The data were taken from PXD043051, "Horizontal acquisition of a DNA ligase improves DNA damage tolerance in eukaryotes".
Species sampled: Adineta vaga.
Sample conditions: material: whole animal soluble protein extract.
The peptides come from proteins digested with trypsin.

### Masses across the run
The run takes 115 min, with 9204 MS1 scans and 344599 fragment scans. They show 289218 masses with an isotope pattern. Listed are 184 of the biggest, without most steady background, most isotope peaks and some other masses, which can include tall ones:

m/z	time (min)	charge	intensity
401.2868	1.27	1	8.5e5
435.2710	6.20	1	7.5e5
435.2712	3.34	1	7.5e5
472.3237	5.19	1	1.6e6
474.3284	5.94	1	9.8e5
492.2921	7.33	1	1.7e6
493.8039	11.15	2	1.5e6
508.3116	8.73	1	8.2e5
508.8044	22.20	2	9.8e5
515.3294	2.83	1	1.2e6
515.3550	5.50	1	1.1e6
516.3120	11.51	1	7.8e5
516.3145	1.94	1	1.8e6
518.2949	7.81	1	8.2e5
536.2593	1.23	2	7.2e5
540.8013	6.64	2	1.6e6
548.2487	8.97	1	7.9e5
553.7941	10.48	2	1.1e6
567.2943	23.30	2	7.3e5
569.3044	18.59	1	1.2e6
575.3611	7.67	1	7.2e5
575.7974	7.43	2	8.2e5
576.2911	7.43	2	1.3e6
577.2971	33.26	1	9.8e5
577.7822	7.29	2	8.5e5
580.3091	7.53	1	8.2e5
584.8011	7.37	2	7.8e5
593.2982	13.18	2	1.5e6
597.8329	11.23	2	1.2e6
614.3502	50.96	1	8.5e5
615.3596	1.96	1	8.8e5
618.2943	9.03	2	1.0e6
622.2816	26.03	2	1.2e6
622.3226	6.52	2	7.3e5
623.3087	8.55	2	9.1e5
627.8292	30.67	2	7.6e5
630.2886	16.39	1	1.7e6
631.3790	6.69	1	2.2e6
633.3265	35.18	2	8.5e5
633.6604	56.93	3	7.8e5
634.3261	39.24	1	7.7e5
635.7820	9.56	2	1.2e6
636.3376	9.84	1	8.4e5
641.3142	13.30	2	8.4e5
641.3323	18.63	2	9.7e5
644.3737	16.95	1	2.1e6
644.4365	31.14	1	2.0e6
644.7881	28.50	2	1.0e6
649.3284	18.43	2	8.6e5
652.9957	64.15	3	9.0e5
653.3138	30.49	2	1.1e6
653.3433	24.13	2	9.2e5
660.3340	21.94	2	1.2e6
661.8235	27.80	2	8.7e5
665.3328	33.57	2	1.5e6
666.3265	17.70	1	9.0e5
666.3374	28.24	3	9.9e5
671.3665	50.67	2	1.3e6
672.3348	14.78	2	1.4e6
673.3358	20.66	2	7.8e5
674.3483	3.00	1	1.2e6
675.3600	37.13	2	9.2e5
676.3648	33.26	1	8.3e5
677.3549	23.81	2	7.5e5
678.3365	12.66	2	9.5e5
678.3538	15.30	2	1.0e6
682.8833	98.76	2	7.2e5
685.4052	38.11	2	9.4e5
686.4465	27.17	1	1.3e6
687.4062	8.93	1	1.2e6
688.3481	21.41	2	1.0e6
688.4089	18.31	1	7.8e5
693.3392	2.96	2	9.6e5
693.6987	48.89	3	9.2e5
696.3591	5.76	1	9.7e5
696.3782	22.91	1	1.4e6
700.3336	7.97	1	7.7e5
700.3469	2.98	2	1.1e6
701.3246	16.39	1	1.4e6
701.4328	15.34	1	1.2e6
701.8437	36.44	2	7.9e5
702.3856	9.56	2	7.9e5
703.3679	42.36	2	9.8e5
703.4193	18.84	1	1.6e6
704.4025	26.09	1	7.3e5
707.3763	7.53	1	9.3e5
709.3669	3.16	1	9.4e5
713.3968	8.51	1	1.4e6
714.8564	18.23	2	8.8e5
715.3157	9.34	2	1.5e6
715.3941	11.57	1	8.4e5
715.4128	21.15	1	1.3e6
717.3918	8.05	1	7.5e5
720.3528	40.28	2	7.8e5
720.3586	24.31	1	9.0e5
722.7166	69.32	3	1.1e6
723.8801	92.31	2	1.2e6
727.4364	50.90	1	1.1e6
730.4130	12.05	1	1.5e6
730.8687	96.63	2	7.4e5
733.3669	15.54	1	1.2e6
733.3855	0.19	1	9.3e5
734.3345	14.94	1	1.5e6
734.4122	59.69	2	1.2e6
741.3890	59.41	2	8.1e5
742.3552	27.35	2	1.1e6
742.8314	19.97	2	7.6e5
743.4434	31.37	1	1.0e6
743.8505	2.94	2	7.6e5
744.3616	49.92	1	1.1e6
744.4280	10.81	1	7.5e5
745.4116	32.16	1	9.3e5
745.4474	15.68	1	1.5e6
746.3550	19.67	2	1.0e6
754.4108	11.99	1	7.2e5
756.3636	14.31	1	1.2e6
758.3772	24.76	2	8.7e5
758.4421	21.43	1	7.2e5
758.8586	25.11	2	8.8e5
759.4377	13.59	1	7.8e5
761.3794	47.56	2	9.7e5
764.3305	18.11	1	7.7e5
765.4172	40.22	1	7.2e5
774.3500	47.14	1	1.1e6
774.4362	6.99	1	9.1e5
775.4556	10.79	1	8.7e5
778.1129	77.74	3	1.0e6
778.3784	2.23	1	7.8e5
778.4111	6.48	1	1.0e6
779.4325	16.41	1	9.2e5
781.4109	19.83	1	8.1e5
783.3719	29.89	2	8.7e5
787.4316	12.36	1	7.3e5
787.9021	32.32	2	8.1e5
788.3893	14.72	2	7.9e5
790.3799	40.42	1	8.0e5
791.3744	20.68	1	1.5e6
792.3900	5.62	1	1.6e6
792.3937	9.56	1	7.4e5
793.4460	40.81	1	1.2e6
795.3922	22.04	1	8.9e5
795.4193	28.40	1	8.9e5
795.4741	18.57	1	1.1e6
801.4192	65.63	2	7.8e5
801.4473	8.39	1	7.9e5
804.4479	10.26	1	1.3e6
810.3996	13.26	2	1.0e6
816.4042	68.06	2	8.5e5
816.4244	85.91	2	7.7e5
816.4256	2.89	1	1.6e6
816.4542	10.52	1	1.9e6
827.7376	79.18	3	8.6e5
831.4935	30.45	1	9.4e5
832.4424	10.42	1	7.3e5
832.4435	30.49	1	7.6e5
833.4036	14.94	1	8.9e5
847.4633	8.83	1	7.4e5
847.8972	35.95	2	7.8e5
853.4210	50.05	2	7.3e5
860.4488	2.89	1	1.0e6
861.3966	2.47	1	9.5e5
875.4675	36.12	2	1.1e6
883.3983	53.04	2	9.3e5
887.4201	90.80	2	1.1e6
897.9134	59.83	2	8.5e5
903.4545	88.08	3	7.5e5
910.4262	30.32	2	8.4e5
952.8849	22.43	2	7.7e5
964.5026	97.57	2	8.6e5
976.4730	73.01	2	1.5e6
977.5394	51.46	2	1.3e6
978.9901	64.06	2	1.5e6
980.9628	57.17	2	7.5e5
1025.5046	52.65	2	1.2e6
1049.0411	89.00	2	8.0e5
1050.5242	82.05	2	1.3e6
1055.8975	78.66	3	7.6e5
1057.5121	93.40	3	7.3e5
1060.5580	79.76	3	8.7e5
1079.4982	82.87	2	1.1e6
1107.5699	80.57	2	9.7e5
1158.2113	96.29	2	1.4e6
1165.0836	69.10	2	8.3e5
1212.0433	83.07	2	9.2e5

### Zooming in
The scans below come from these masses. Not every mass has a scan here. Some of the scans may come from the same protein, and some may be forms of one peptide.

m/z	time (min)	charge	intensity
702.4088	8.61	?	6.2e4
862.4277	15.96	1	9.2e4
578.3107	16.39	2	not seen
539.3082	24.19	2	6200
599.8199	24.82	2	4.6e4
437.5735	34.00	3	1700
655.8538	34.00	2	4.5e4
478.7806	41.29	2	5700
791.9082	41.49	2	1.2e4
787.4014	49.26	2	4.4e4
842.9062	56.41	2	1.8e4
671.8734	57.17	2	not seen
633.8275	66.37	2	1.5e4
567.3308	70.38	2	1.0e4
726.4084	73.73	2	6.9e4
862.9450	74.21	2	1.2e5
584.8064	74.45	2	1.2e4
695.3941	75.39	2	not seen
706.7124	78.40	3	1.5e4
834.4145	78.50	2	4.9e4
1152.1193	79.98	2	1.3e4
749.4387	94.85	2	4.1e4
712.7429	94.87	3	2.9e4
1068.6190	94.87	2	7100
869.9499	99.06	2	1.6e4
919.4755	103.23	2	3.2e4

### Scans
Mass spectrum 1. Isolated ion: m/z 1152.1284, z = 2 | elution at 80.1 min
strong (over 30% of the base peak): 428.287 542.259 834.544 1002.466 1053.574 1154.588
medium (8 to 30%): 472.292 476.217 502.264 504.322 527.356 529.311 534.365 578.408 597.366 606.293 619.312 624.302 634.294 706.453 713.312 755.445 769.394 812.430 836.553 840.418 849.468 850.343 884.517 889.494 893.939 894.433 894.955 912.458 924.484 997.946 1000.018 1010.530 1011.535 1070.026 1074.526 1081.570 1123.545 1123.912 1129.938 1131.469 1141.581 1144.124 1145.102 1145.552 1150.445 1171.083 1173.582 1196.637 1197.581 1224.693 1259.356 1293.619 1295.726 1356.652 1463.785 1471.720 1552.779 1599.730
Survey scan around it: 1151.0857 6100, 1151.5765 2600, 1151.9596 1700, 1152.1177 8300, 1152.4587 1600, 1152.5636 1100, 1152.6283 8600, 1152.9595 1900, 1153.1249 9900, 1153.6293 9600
Ranking:
  TPSQQVQAAVADC(+57.02)LPPLVPAIK, 90%
From: TOG domain-containing protein (XAT740_LOCUS32295, A0A815IIE7, Adineta ricciae)
Fragment matches:
y4: 428.29
int. PPLVP: 504.32
y5: 527.36
b5: 542.26
b6-NH3: 624.30
b7: 769.39
a8: 812.43
y8: 834.54
b8: 840.42
b9-NH3: 894.43
b10: 1010.53
b10 isotope: 1011.54
a11: 1053.57
b11: 1081.57

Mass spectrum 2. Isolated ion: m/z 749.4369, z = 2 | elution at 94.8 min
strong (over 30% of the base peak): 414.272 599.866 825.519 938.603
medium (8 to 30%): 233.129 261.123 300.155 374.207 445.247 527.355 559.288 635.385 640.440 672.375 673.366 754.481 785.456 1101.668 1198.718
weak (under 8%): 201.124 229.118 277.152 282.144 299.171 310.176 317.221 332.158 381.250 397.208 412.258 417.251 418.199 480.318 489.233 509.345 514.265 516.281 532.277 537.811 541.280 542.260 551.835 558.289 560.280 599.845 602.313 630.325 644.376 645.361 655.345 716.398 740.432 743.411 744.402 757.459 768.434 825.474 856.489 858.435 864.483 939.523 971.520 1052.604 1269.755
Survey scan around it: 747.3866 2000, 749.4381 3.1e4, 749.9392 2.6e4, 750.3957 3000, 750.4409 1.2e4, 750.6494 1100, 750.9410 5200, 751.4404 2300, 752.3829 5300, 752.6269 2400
Ranking:
  DLAPYLANILPGLK, 99%
From: TOG domain-containing protein (XAT740_LOCUS32295, A0A815IIE7, Adineta ricciae)
Fragment matches:
a2: 201.12
b2: 229.12
int. PY-CO: 233.13
int. PY: 261.12
int. YL: 277.15
b3-H2O: 282.14
int. LAN: 299.17
b3: 300.16
y3: 317.22
int. PYL: 374.21
int. ILPG: 381.25
b4: 397.21
int. LANI: 412.26
y4: 414.27
int. LAPY: 445.25
y5: 527.36
b5-H2O: 542.26
int. PYLAN: 559.29
y11++: 599.87
y12++: 635.39
y6: 640.44
b6-H2O: 655.35
int. PYLANI: 672.38
precursor-H2O++: 740.43
y7: 754.48
y8: 825.52
b8: 858.44
y9: 938.60
b9: 971.52
y10: 1101.67
y11: 1198.72
y12: 1269.76

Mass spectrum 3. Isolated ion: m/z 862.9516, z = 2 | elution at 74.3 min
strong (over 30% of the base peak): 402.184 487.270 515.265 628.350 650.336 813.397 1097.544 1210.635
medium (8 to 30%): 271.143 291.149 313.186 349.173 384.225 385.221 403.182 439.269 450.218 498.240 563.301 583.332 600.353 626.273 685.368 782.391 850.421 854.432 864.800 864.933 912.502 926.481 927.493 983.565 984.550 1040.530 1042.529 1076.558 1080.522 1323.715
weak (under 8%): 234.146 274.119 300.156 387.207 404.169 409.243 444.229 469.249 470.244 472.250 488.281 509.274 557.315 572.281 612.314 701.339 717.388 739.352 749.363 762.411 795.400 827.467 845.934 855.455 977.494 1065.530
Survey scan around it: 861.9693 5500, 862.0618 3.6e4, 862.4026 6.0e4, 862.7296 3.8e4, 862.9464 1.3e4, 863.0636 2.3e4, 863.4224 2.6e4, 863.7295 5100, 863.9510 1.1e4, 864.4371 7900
Ranking:
  MAAQIIGNIYSLTDSK, 99%
From: TOG domain-containing protein (XAT740_LOCUS32295, A0A815IIE7, Adineta ricciae)
Fragment matches:
y2: 234.15
b3: 274.12
int. AQI: 313.19
y3: 349.17
int. AAQI: 384.23
b4: 402.18
y4: 450.22
a5: 487.27
b5-NH3: 498.24
b5: 515.27
y5: 563.30
a6: 600.35
b6: 628.35
y6: 650.34
b7: 685.37
y13-H2O++: 717.39
b8-NH3: 782.39
y7-H2O: 795.40
y7: 813.40
precursor-NH3++: 854.43
b9: 912.50
y8: 926.48
y9: 1040.53
y10-NH3: 1080.52
y10: 1097.54
y11: 1210.64
y12: 1323.72

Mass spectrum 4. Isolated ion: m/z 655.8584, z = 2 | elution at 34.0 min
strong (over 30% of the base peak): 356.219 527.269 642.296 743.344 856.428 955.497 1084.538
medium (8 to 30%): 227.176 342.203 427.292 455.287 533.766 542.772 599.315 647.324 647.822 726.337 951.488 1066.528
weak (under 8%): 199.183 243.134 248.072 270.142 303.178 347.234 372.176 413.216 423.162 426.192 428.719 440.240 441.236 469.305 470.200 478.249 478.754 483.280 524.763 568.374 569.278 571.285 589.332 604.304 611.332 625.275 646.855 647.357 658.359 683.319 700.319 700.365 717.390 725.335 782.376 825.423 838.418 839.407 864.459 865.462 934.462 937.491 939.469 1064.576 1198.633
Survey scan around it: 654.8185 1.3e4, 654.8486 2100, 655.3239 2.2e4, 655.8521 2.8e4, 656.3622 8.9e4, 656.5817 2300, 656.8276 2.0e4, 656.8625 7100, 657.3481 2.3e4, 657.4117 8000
Ranking:
  LIEVLTDSHQR, 99%
From: TOG domain-containing protein (XAT740_LOCUS32295, A0A815IIE7, Adineta ricciae)
Fragment matches:
a2: 199.18
b2: 227.18
int. IE: 243.13
y2: 303.18
int. IEV: 342.20
b3: 356.22
y6++: 372.18
a4: 427.29
y7++: 428.72
y3: 440.24
b4: 455.29
y8++: 478.25
y4: 527.27
y9-H2O++: 533.77
y9++: 542.77
b5: 568.37
y10++: 599.32
y5-NH3: 625.28
y5: 642.30
precursor-H2O++: 646.86
precursor-H2O++ isotope: 647.36
y6-H2O: 725.34
y6: 743.34
y7-H2O: 838.42
y7-NH3: 839.41
y7: 856.43
y8-H2O: 937.49
y8: 955.50
y9-H2O: 1066.53
y9: 1084.54

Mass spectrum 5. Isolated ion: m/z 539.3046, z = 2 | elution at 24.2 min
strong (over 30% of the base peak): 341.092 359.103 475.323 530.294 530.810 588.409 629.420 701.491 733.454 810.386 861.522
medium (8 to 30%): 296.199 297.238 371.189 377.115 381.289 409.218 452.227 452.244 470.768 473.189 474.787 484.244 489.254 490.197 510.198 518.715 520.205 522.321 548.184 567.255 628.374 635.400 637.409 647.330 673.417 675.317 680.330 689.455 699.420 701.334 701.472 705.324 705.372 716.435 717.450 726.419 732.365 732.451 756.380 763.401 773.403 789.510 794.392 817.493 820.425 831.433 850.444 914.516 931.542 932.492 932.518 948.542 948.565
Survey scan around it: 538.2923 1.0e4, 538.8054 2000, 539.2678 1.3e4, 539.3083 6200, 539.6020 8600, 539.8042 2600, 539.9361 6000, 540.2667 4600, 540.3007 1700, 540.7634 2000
Ranking:
  ESC(+57.02)ILSLKK, 85%
From: TOG domain-containing protein (XAT740_LOCUS32295, A0A815IIE7, Adineta ricciae)
Fragment matches:
b3-H2O: 359.10
b3: 377.12
y8++: 474.79
y4: 475.32
b4: 490.20
precursor-H2O++: 530.29
y5: 588.41
y6: 701.49
y7: 861.52
y8-NH3: 931.54
y8: 948.57

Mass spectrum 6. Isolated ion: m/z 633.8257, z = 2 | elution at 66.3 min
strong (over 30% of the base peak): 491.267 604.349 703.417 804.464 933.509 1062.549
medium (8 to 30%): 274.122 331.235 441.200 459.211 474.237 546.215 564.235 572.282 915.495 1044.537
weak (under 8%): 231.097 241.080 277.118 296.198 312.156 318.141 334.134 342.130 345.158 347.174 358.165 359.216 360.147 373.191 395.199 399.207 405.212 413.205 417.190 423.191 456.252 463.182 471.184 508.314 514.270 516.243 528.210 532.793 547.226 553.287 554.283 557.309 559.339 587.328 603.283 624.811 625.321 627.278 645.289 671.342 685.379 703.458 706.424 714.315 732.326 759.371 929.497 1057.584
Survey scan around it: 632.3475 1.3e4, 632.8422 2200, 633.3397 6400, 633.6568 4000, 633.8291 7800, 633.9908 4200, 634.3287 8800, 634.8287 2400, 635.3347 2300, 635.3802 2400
Ranking:
  GFEETVLC(+57.02)LAK, 99%
From: TOG domain-containing protein (XAT740_LOCUS32295, A0A815IIE7, Adineta ricciae)
Fragment matches:
int. ET: 231.10
int. LC(+57.02): 274.12
int. FE: 277.12
y3: 331.24
int. C(+57.02)LA: 345.16
int. VLC(+57.02): 373.19
int. EETV: 459.21
b4: 463.18
y4-NH3: 474.24
y4: 491.27
b5-H2O: 546.22
b5: 564.24
y5-NH3: 587.33
y5: 604.35
precursor-H2O++: 624.81
b6-H2O: 645.29
y6: 703.42
y7: 804.46
y8-H2O: 915.50
y8: 933.51
y9-H2O: 1044.54
y9: 1062.55

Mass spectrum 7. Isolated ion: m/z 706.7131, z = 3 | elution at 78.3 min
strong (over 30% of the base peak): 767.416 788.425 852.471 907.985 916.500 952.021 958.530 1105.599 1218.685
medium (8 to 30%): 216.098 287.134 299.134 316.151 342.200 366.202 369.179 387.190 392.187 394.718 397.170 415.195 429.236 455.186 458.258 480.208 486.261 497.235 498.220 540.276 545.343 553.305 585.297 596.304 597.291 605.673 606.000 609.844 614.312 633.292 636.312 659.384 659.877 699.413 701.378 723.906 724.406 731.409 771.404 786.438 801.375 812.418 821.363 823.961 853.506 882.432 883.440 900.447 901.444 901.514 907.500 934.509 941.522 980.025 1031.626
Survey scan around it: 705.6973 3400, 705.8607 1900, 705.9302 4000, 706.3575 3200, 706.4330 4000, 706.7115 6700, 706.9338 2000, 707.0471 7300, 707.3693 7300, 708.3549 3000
Ranking:
  SGAAQGLSEVIFGLGADRLEK, 99%
From: TOG domain-containing protein (XAT740_LOCUS32295, A0A815IIE7, Adineta ricciae)
Fragment matches:
b3: 216.10
b4: 287.13
int. SEV: 316.15
int. EVI: 342.20
y6++: 366.20
int. GLSE: 387.19
y7++: 394.72
b5: 415.20
int. LSEV: 429.24
b6-NH3: 455.19
y4: 545.34
y10++: 553.31
b7: 585.30
y11++: 609.84
y12++: 659.38
y13++: 723.91
y6: 731.41
y14++: 767.42
y7-NH3: 771.40
y7: 788.43
b9: 801.38
y15++: 823.96
y16++: 852.47
b10-H2O: 882.43
b10-H2O isotope: 883.44
b10: 900.45
y8: 901.51
y17-H2O++: 907.50
y17-NH3++: 907.99
y17++: 916.50
y9-NH3: 941.52
y18++: 952.02
y9: 958.53
y10: 1105.60
y11: 1218.69

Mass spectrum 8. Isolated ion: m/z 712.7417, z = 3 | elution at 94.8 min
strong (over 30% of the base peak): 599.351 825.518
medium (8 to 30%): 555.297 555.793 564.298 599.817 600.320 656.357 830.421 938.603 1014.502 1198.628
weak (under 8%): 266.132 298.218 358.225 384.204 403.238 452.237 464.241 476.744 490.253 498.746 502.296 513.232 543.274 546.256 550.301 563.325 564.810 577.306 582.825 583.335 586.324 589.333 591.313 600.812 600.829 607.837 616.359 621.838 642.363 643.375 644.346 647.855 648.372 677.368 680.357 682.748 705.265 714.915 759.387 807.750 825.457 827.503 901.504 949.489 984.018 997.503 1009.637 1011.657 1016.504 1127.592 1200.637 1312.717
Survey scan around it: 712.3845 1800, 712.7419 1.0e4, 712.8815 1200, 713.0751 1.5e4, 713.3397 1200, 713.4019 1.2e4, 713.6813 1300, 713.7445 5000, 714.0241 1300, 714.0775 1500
Ranking: unidentified

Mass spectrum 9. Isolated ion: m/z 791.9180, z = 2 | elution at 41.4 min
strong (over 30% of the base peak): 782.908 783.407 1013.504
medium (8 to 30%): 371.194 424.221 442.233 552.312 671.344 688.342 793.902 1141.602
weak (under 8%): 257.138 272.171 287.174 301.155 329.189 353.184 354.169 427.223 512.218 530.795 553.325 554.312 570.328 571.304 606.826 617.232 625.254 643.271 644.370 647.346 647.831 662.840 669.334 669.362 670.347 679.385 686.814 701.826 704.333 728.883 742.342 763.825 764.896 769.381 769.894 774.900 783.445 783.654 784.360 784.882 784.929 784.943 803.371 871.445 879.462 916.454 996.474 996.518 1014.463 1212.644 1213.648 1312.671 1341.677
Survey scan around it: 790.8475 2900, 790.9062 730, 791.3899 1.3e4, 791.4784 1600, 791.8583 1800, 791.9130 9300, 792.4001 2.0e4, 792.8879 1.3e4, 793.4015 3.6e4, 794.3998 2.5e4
Ranking:
  QLEAKPIDTWEPR, 99%
From: TOG domain-containing protein (XAT740_LOCUS32295, A0A815IIE7, Adineta ricciae)
Fragment matches:
y2: 272.17
b3-H2O: 353.18
b3-NH3: 354.17
b3: 371.19
b4-H2O: 424.22
int. PIDT: 427.22
b4: 442.23
b5-H2O: 552.31
b5: 570.33
y9++: 571.30
y10++: 606.83
b11-NH3++: 647.83
y11-NH3++: 662.84
y11++: 671.34
y5: 688.34
int. PIDTWE: 742.34
precursor-H2O++: 782.91
precursor-NH3++: 783.41
y6: 803.37
y7: 916.45
y8-NH3: 996.47
b9: 996.52
y8: 1013.50
y9: 1141.60
y10: 1212.64
y11: 1341.68

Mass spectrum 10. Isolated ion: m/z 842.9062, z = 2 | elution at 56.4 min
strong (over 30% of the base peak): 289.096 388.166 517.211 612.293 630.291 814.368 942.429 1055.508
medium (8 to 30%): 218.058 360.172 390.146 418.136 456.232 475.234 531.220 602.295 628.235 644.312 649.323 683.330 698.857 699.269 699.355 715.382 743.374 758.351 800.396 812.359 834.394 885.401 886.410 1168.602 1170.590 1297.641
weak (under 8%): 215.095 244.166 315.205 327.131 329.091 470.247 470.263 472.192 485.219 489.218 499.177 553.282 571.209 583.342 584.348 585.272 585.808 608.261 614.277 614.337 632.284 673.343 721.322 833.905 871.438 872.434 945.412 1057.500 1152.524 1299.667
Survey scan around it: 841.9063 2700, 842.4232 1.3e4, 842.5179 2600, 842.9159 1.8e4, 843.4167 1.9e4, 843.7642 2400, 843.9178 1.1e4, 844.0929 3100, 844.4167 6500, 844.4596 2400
Ranking:
  C(+57.02)GAVELLGAMAHC(+57.02)APK, 99%
From: TOG domain-containing protein (XAT740_LOCUS32295, A0A815IIE7, Adineta ricciae)
Fragment matches:
b2: 218.06
y2: 244.17
b3: 289.10
y3: 315.21
a4: 360.17
b4: 388.17
y4: 475.23
b5: 517.21
a6: 602.30
y5: 612.29
b6: 630.29
y12++: 649.32
y6: 683.33
y13++: 698.86
y13++ isotope: 699.36
a7: 715.38
b14++: 721.32
b7: 743.37
b8: 800.40
y7: 814.37
precursor-H2O++: 833.91
precursor-NH3++: 834.39
b9: 871.44
b9 isotope: 872.43
y8: 885.40
y9: 942.43
y10: 1055.51
y11: 1168.60
y12: 1297.64

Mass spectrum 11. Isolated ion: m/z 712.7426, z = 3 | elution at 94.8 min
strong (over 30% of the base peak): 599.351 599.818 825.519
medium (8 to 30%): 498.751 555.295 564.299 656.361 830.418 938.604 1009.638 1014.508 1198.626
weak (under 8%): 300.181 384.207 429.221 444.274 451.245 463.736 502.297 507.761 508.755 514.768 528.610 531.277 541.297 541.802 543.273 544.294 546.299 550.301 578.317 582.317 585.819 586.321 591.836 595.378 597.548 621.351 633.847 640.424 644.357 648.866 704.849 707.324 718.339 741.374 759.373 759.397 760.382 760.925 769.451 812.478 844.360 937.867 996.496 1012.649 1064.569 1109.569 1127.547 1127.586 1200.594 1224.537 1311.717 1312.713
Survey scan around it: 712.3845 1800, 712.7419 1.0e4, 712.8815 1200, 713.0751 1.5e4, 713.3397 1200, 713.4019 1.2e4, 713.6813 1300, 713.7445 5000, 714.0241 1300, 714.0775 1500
Ranking: no reliable match

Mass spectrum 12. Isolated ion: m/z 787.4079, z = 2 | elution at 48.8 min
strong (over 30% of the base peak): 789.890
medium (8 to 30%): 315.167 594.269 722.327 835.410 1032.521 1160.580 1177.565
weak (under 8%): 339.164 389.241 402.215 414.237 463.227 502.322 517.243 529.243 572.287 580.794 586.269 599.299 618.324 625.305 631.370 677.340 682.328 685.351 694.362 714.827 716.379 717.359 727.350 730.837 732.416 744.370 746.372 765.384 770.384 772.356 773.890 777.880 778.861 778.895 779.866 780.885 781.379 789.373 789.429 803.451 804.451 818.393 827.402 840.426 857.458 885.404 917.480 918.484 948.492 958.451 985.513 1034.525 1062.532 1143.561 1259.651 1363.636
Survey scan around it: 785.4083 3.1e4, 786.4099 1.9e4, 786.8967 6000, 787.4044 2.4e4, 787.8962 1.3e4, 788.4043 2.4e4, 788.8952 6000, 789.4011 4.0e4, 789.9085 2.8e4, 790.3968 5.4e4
Ranking:
  SVQVQNDATELLEK, 99%
From: TOG domain-containing protein (XAT740_LOCUS32295, A0A815IIE7, Adineta ricciae)
Fragment matches:
b3: 315.17
y3: 389.24
b4: 414.24
y4: 502.32
y10-NH3++: 572.29
y10++: 580.79
y5: 631.37
y12-H2O++: 685.35
y12++: 694.36
y6: 732.42
precursor-NH3++: 778.90
y7: 803.45
y8: 918.48
y9: 1032.52
y10-NH3: 1143.56
y10: 1160.58
y11: 1259.65

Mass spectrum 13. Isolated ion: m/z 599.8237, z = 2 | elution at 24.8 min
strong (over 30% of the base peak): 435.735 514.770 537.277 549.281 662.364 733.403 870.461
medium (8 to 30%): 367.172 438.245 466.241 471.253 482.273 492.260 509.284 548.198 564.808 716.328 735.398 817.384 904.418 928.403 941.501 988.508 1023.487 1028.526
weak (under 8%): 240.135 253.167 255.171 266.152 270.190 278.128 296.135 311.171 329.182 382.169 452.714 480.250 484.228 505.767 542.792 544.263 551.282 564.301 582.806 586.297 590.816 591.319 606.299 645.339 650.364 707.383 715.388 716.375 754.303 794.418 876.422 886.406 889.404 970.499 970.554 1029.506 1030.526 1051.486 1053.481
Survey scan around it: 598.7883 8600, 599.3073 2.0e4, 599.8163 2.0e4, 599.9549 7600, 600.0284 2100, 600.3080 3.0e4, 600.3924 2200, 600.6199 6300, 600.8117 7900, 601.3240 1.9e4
Ranking:
  AVSAHALGSMVR, 99%
From: TOG domain-containing protein (XAT740_LOCUS32295, A0A815IIE7, Adineta ricciae)
Fragment matches:
b3-H2O: 240.14
int. SAH: 296.14
b4-H2O: 311.17
b4: 329.18
int. SAHA: 367.17
y8++: 435.74
a5: 438.25
b5: 466.24
y9++: 471.25
y4: 492.26
y10-H2O++: 505.77
a6: 509.28
y10++: 514.77
b6: 537.28
y5: 549.28
y11++: 564.30
precursor-H2O++: 590.82
precursor-H2O++ isotope: 591.32
y6-NH3: 645.34
b7: 650.36
y6: 662.36
b8: 707.38
y7-H2O: 715.39
y7-NH3: 716.38
y7: 733.40
b9: 794.42
y8: 870.46
y9: 941.50
y10: 1028.53

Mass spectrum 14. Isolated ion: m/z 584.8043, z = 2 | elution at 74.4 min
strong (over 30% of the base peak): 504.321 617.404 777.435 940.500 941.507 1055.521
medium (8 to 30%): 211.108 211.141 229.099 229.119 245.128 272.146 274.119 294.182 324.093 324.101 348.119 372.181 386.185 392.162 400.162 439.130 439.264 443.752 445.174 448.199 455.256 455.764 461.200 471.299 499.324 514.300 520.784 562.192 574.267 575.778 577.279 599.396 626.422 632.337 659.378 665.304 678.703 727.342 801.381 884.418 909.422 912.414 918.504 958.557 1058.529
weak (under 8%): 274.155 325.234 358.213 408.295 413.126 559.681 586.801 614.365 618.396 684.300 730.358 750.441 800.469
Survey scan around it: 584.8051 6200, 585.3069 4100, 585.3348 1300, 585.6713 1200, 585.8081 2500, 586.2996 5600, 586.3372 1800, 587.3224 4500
Ranking:
  LDYC(+57.02)LPLFK, 99%
From: TOG domain-containing protein (XAT740_LOCUS32295, A0A815IIE7, Adineta ricciae)
Fragment matches:
b2-H2O: 211.11
b2: 229.12
y2: 294.18
int. PLF: 358.21
int. DYC(+57.02): 439.13
int. LPLF: 471.30
y4: 504.32
y5: 617.40
b5: 665.30
y6: 777.44
y7: 940.50
y7 isotope: 941.51
y8: 1055.52

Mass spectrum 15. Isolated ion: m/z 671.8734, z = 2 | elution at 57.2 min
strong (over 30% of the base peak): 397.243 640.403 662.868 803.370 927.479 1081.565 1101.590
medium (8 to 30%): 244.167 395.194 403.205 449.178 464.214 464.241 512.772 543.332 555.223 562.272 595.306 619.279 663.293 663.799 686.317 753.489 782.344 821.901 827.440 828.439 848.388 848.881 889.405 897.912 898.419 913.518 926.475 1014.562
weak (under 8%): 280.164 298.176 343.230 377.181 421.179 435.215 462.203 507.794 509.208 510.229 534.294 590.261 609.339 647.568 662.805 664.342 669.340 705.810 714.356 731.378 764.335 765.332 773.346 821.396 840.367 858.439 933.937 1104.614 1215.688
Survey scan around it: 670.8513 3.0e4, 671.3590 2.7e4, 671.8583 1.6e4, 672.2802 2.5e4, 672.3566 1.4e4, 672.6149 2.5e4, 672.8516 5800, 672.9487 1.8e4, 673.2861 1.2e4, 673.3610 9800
Ranking:
  QLSTC(+57.02)LPSIVPK, 99%
From: TOG domain-containing protein (XAT740_LOCUS32295, A0A815IIE7, Adineta ricciae)
Fragment matches:
y2: 244.17
int. LPS-H2O: 280.16
int. LPS: 298.18
y3: 343.23
int. PSIV: 397.24
int. LSTC(+57.02): 462.20
y9++: 507.79
b5: 590.26
y6: 640.40
precursor-H2O++: 662.87
b6-NH3: 686.32
y7: 753.49
y8: 913.52
y9: 1014.56
b10-H2O: 1081.57
y10: 1101.59

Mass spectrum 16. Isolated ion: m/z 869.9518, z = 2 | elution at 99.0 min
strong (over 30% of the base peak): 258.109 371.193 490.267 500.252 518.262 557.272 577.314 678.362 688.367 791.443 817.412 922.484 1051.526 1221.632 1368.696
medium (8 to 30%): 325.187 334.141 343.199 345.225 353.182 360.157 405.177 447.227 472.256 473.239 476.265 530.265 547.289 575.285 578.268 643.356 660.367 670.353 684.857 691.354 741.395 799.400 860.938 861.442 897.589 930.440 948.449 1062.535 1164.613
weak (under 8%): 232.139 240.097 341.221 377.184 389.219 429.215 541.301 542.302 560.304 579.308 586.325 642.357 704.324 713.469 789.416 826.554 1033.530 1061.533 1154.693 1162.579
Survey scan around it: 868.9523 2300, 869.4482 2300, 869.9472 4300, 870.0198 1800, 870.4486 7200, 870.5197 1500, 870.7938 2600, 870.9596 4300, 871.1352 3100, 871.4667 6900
Ranking:
  EGALFGLEMLTTMLGR, 99%
From: TOG domain-containing protein (XAT740_LOCUS32295, A0A815IIE7, Adineta ricciae)
Fragment matches:
y2: 232.14
b3-H2O: 240.10
b3: 258.11
int. TTM: 334.14
a4: 343.20
y3: 345.23
b4-H2O: 353.18
b4: 371.19
int. GALF: 389.22
int. FGLE: 447.23
y4: 476.27
a5: 490.27
b5-H2O: 500.25
b5: 518.26
a6: 547.29
b6-H2O: 557.27
b6: 575.29
y5: 577.31
a7: 660.37
b7-H2O: 670.35
y6: 678.36
y12++: 684.86
b7: 688.37
y13++: 741.40
a8: 789.42
y7: 791.44
b8-H2O: 799.40
b8: 817.41
precursor-H2O++: 860.94
precursor-NH3++: 861.44
y8: 922.48
b9-H2O: 930.44
b9: 948.45
y9-H2O: 1033.53
y9: 1051.53
b10: 1061.53
b10 isotope: 1062.54
b11: 1162.58
y10: 1164.61
y11: 1221.63
y12: 1368.70
Likely interfering peptide: GPAVFLEQAIIQLALR, charge 2, m/z 870.02; its peaks: b4 325.19, b5 472.26, y6 713.47, y7 826.55, y8 897.59, y10 1154.69

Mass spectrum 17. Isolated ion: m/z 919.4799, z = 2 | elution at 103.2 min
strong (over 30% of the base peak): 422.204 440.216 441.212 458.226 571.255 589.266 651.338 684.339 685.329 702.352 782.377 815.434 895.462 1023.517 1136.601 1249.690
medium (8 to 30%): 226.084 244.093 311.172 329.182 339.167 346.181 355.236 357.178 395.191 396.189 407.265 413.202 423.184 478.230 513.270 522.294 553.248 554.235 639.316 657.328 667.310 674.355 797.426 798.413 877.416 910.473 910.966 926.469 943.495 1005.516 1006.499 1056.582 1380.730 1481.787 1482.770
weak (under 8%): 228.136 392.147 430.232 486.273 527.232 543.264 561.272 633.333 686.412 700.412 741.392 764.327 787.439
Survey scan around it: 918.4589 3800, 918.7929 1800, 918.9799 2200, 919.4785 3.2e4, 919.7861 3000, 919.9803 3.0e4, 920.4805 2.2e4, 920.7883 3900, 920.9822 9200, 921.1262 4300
Ranking:
  ENLTMLLQIMEDFLK, 99%
From: TOG domain-containing protein (XAT740_LOCUS32295, A0A815IIE7, Adineta ricciae)
Fragment matches:
b2-H2O: 226.08
int. NL: 228.14
b2: 244.09
a3: 329.18
b3-H2O: 339.17
int. LTM: 346.18
int. LLQ: 355.24
b3: 357.18
int. EDF: 392.15
y3: 407.27
a4: 430.23
b4-H2O: 440.22
b4: 458.23
int. MLLQ: 486.27
y4: 522.29
a5: 561.27
b5-H2O: 571.26
b5: 589.27
y5: 651.34
a6: 674.36
b6-H2O: 684.34
b6-NH3: 685.33
b6: 702.35
y12++: 741.39
y6: 782.38
a7: 787.44
b7-H2O: 797.43
b7-NH3: 798.41
b7: 815.43
y7: 895.46
precursor-H2O++: 910.47
precursor-NH3++: 910.97
b8-NH3: 926.47
b8: 943.50
y8-H2O: 1005.52
y8-NH3: 1006.50
y8: 1023.52
b9: 1056.58
y9: 1136.60
y10: 1249.69
y11: 1380.73
y12: 1481.79

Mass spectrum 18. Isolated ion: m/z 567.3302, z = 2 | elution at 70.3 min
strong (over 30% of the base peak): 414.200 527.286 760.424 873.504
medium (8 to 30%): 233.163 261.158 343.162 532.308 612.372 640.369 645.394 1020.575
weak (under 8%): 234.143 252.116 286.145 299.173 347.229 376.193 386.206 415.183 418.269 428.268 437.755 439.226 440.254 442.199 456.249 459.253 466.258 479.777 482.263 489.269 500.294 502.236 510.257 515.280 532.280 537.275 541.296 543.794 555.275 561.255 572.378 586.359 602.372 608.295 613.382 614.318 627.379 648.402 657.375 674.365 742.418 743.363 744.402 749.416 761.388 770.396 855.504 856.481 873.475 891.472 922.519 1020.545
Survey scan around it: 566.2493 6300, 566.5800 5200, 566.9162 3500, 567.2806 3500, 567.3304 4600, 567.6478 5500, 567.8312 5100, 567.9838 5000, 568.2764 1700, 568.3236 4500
Ranking:
  LFLDINAISK, 99%
From: TOG domain-containing protein (XAT740_LOCUS32295, A0A815IIE7, Adineta ricciae)
Fragment matches:
a2: 233.16
y2: 234.14
b2: 261.16
int. INA: 299.17
int. DIN: 343.16
y3: 347.23
int. NAIS: 386.21
int. DINA: 414.20
y4: 418.27
int. LDIN: 456.25
b4: 489.27
y5-NH3: 515.28
y5: 532.31
y6-H2O: 627.38
y6: 645.39
y7-H2O: 742.42
y7: 760.42
b7-NH3: 770.40
y8-H2O: 855.50
y8-NH3: 856.48
y8: 873.50
y9: 1020.58

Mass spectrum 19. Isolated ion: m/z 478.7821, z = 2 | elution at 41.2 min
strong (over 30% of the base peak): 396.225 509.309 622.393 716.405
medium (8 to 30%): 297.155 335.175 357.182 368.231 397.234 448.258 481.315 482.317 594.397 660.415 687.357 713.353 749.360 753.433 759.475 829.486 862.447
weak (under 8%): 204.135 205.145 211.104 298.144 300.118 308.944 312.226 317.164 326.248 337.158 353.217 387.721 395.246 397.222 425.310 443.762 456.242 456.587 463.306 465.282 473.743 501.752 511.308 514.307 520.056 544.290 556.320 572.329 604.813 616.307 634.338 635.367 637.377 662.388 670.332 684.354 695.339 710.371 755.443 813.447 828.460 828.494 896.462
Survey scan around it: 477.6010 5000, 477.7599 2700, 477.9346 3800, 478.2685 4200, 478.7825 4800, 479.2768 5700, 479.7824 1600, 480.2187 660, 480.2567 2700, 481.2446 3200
Ranking:
  QS(-18.01)VVILMGK, 85%
From: TOG domain-containing protein (XAT740_LOCUS32295, A0A815IIE7, Adineta ricciae)
Fragment matches:
y2: 204.14
b3: 297.16
int. VVI: 312.23
y3-H2O: 317.16
y3: 335.18
a4: 368.23
b4: 396.23
int. VVIL: 425.31
y4: 448.26
a5: 481.32
b5: 509.31
a6: 594.40
b6: 622.39
y6: 660.42
b7: 753.43
y7: 759.48
y8: 828.49

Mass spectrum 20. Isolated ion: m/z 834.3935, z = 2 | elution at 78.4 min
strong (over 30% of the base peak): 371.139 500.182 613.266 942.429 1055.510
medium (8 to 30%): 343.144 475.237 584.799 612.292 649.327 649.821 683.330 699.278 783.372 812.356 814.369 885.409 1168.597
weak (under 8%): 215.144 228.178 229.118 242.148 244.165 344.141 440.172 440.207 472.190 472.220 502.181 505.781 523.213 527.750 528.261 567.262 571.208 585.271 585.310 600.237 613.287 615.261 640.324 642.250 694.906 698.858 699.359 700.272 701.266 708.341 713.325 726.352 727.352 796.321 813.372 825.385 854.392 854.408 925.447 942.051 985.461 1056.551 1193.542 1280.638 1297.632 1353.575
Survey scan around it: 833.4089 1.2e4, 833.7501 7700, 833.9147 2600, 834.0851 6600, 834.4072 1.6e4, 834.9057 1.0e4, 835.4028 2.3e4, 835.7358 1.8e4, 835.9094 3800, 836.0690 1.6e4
Relative to scan 10, this peptide measures about 17.03 Da lighter. Recurring here: that scan's y7, y8, y9, y10, y11, y12, y12++ and y13++. Shifted by that mass: scan 10's b4 to 371.14, b5 to 500.18, b6 to 613.27, b7 to 726.35, b8 to 783.37.
Ranking:
  C(+39.99)GAVELLGAMAHC(+57.02)APK, 70%
From: TOG domain-containing protein (XAT740_LOCUS32295, A0A815IIE7, Adineta ricciae), if the peptide is right
Fragment matches:
int. VE: 229.12
int. LGA: 242.15
y2: 244.17
a4: 343.14
b4: 371.14
int. AHC(+57.02)A: 440.17
a5: 472.19
y4: 475.24
b5: 500.18
y10++: 528.26
y11++: 584.80
a6: 585.27
y5: 612.29
b6: 613.27
y12-H2O++: 640.32
y12++: 649.33
y6: 683.33
y13++: 698.86
y13++ isotope: 699.36
b7-H2O: 708.34
b7: 726.35
b8: 783.37
y7: 814.37
precursor-H2O++: 825.39
b9: 854.41
y8: 885.41
y9: 942.43
y10: 1055.51
y11: 1168.60
b12: 1193.54
y12: 1297.63
b13: 1353.58

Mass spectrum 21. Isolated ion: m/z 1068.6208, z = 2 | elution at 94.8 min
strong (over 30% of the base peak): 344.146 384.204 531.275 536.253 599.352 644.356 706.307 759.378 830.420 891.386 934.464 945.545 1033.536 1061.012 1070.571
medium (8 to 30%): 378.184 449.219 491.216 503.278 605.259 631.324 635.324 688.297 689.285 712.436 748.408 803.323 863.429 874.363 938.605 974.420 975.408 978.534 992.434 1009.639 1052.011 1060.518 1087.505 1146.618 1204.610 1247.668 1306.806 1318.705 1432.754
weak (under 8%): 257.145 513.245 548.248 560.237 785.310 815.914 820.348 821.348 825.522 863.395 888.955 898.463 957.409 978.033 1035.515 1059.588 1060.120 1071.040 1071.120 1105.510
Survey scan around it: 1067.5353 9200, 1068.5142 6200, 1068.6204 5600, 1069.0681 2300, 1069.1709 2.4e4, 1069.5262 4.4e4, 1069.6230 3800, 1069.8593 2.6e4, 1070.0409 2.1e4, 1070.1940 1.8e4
Ranking: none found

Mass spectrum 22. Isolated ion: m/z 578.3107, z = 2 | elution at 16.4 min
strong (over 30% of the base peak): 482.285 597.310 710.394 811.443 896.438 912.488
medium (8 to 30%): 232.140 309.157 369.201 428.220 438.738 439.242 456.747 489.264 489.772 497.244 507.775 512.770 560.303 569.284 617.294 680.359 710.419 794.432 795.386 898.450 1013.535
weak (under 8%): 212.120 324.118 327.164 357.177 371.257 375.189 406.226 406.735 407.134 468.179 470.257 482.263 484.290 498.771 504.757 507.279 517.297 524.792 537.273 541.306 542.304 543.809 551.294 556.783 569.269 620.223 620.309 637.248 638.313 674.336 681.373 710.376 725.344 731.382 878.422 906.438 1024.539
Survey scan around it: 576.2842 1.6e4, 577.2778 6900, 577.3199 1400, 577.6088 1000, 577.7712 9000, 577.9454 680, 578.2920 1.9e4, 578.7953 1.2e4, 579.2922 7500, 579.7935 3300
Ranking:
  AATTTIDIHGR, 99%
From: TOG domain-containing protein (XAT740_LOCUS32295, A0A815IIE7, Adineta ricciae)
Fragment matches:
y2: 232.14
b4-H2O: 327.16
y3: 369.20
int. ATTT: 375.19
y7++: 406.23
b5-H2O: 428.22
y8++: 456.75
y4: 482.29
y9++: 507.28
b6-H2O: 541.31
y5: 597.31
b7: 674.34
y6: 710.39
y7: 811.44
y8: 912.49
y9: 1013.54

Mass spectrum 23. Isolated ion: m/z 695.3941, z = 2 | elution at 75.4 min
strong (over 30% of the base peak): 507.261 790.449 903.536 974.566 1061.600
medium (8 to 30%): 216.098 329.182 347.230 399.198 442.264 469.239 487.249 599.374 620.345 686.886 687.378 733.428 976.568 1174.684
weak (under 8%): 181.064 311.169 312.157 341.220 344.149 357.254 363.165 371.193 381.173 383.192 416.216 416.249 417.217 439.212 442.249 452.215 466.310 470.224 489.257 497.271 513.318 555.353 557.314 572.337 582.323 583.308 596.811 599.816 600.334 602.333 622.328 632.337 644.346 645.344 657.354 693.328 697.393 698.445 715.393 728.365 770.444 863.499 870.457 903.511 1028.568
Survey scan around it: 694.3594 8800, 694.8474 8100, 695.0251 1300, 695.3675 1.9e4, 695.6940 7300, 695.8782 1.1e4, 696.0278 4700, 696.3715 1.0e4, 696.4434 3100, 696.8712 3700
Ranking:
  SQISAIGLLC(+57.02)SLK, 99%
From: TOG domain-containing protein (XAT740_LOCUS32295, A0A815IIE7, Adineta ricciae)
Fragment matches:
b2: 216.10
b3-H2O: 311.17
b3-NH3: 312.16
b3: 329.18
y3: 347.23
b4: 416.22
b5-H2O: 469.24
b5-NH3: 470.22
b5: 487.25
y4-H2O: 489.26
y4: 507.26
a6: 572.34
b6-H2O: 582.32
b6-NH3: 583.31
b6: 600.33
y5-H2O: 602.33
y5: 620.35
b7: 657.35
precursor-NH3++: 686.89
y6: 733.43
b8: 770.44
y7: 790.45
y8: 903.54
y9: 974.57
y10: 1061.60
y11: 1174.68

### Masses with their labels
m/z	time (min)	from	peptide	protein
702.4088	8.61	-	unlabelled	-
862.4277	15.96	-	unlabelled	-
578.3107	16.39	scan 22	AATTTIDIHGR	TOG domain-containing protein (A0A815IIE7)
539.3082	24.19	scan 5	ESC(+57.02)ILSLKK	TOG domain-containing protein (A0A815IIE7)
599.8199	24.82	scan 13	AVSAHALGSMVR	TOG domain-containing protein (A0A815IIE7)
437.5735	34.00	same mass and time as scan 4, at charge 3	LIEVLTDSHQR	TOG domain-containing protein (A0A815IIE7)
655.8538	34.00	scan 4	LIEVLTDSHQR	TOG domain-containing protein (A0A815IIE7)
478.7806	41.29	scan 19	QS(-18.01)VVILMGK	TOG domain-containing protein (A0A815IIE7)
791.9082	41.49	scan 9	QLEAKPIDTWEPR	TOG domain-containing protein (A0A815IIE7)
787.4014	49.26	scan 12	SVQVQNDATELLEK	TOG domain-containing protein (A0A815IIE7)
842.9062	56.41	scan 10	C(+57.02)GAVELLGAMAHC(+57.02)APK	TOG domain-containing protein (A0A815IIE7)
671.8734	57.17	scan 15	QLSTC(+57.02)LPSIVPK	TOG domain-containing protein (A0A815IIE7)
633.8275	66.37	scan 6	GFEETVLC(+57.02)LAK	TOG domain-containing protein (A0A815IIE7)
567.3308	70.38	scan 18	LFLDINAISK	TOG domain-containing protein (A0A815IIE7)
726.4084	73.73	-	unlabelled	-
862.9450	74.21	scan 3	MAAQIIGNIYSLTDSK	TOG domain-containing protein (A0A815IIE7)
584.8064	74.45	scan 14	LDYC(+57.02)LPLFK	TOG domain-containing protein (A0A815IIE7)
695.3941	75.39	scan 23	SQISAIGLLC(+57.02)SLK	TOG domain-containing protein (A0A815IIE7)
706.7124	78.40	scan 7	SGAAQGLSEVIFGLGADRLEK	TOG domain-containing protein (A0A815IIE7)
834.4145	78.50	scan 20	C(+39.99)GAVELLGAMAHC(+57.02)APK (uncertain)	TOG domain-containing protein (A0A815IIE7), if the peptide is right
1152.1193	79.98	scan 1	TPSQQVQAAVADC(+57.02)LPPLVPAIK	TOG domain-containing protein (A0A815IIE7)
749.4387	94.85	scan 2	DLAPYLANILPGLK	TOG domain-containing protein (A0A815IIE7)
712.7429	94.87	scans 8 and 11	unlabelled	-
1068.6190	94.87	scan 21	unlabelled	-
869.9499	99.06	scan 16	EGALFGLEMLTTMLGR	TOG domain-containing protein (A0A815IIE7)
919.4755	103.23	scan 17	ENLTMLLQIMEDFLK	TOG domain-containing protein (A0A815IIE7)

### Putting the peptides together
- Scans 1, 2, 3, 4, 5, 6, 7, 9, 10, 12, 13, 14, 15, 16, 17, 18, 19, 22 and 23: 19 peptides of TOG domain-containing protein (XAT740_LOCUS32295, A0A815IIE7, Adineta ricciae). These scans cover residues 610-620, 694-706, 949-957, 1004-1027, 1057-1065, 1178-1190, 1234-1259, 1272-1280, 1305-1326, 1391-1406, 1470-1508, 1589-1618, 1630-1641 and 1669-1689 of its 2434 residues. Scan 20 may belong here too.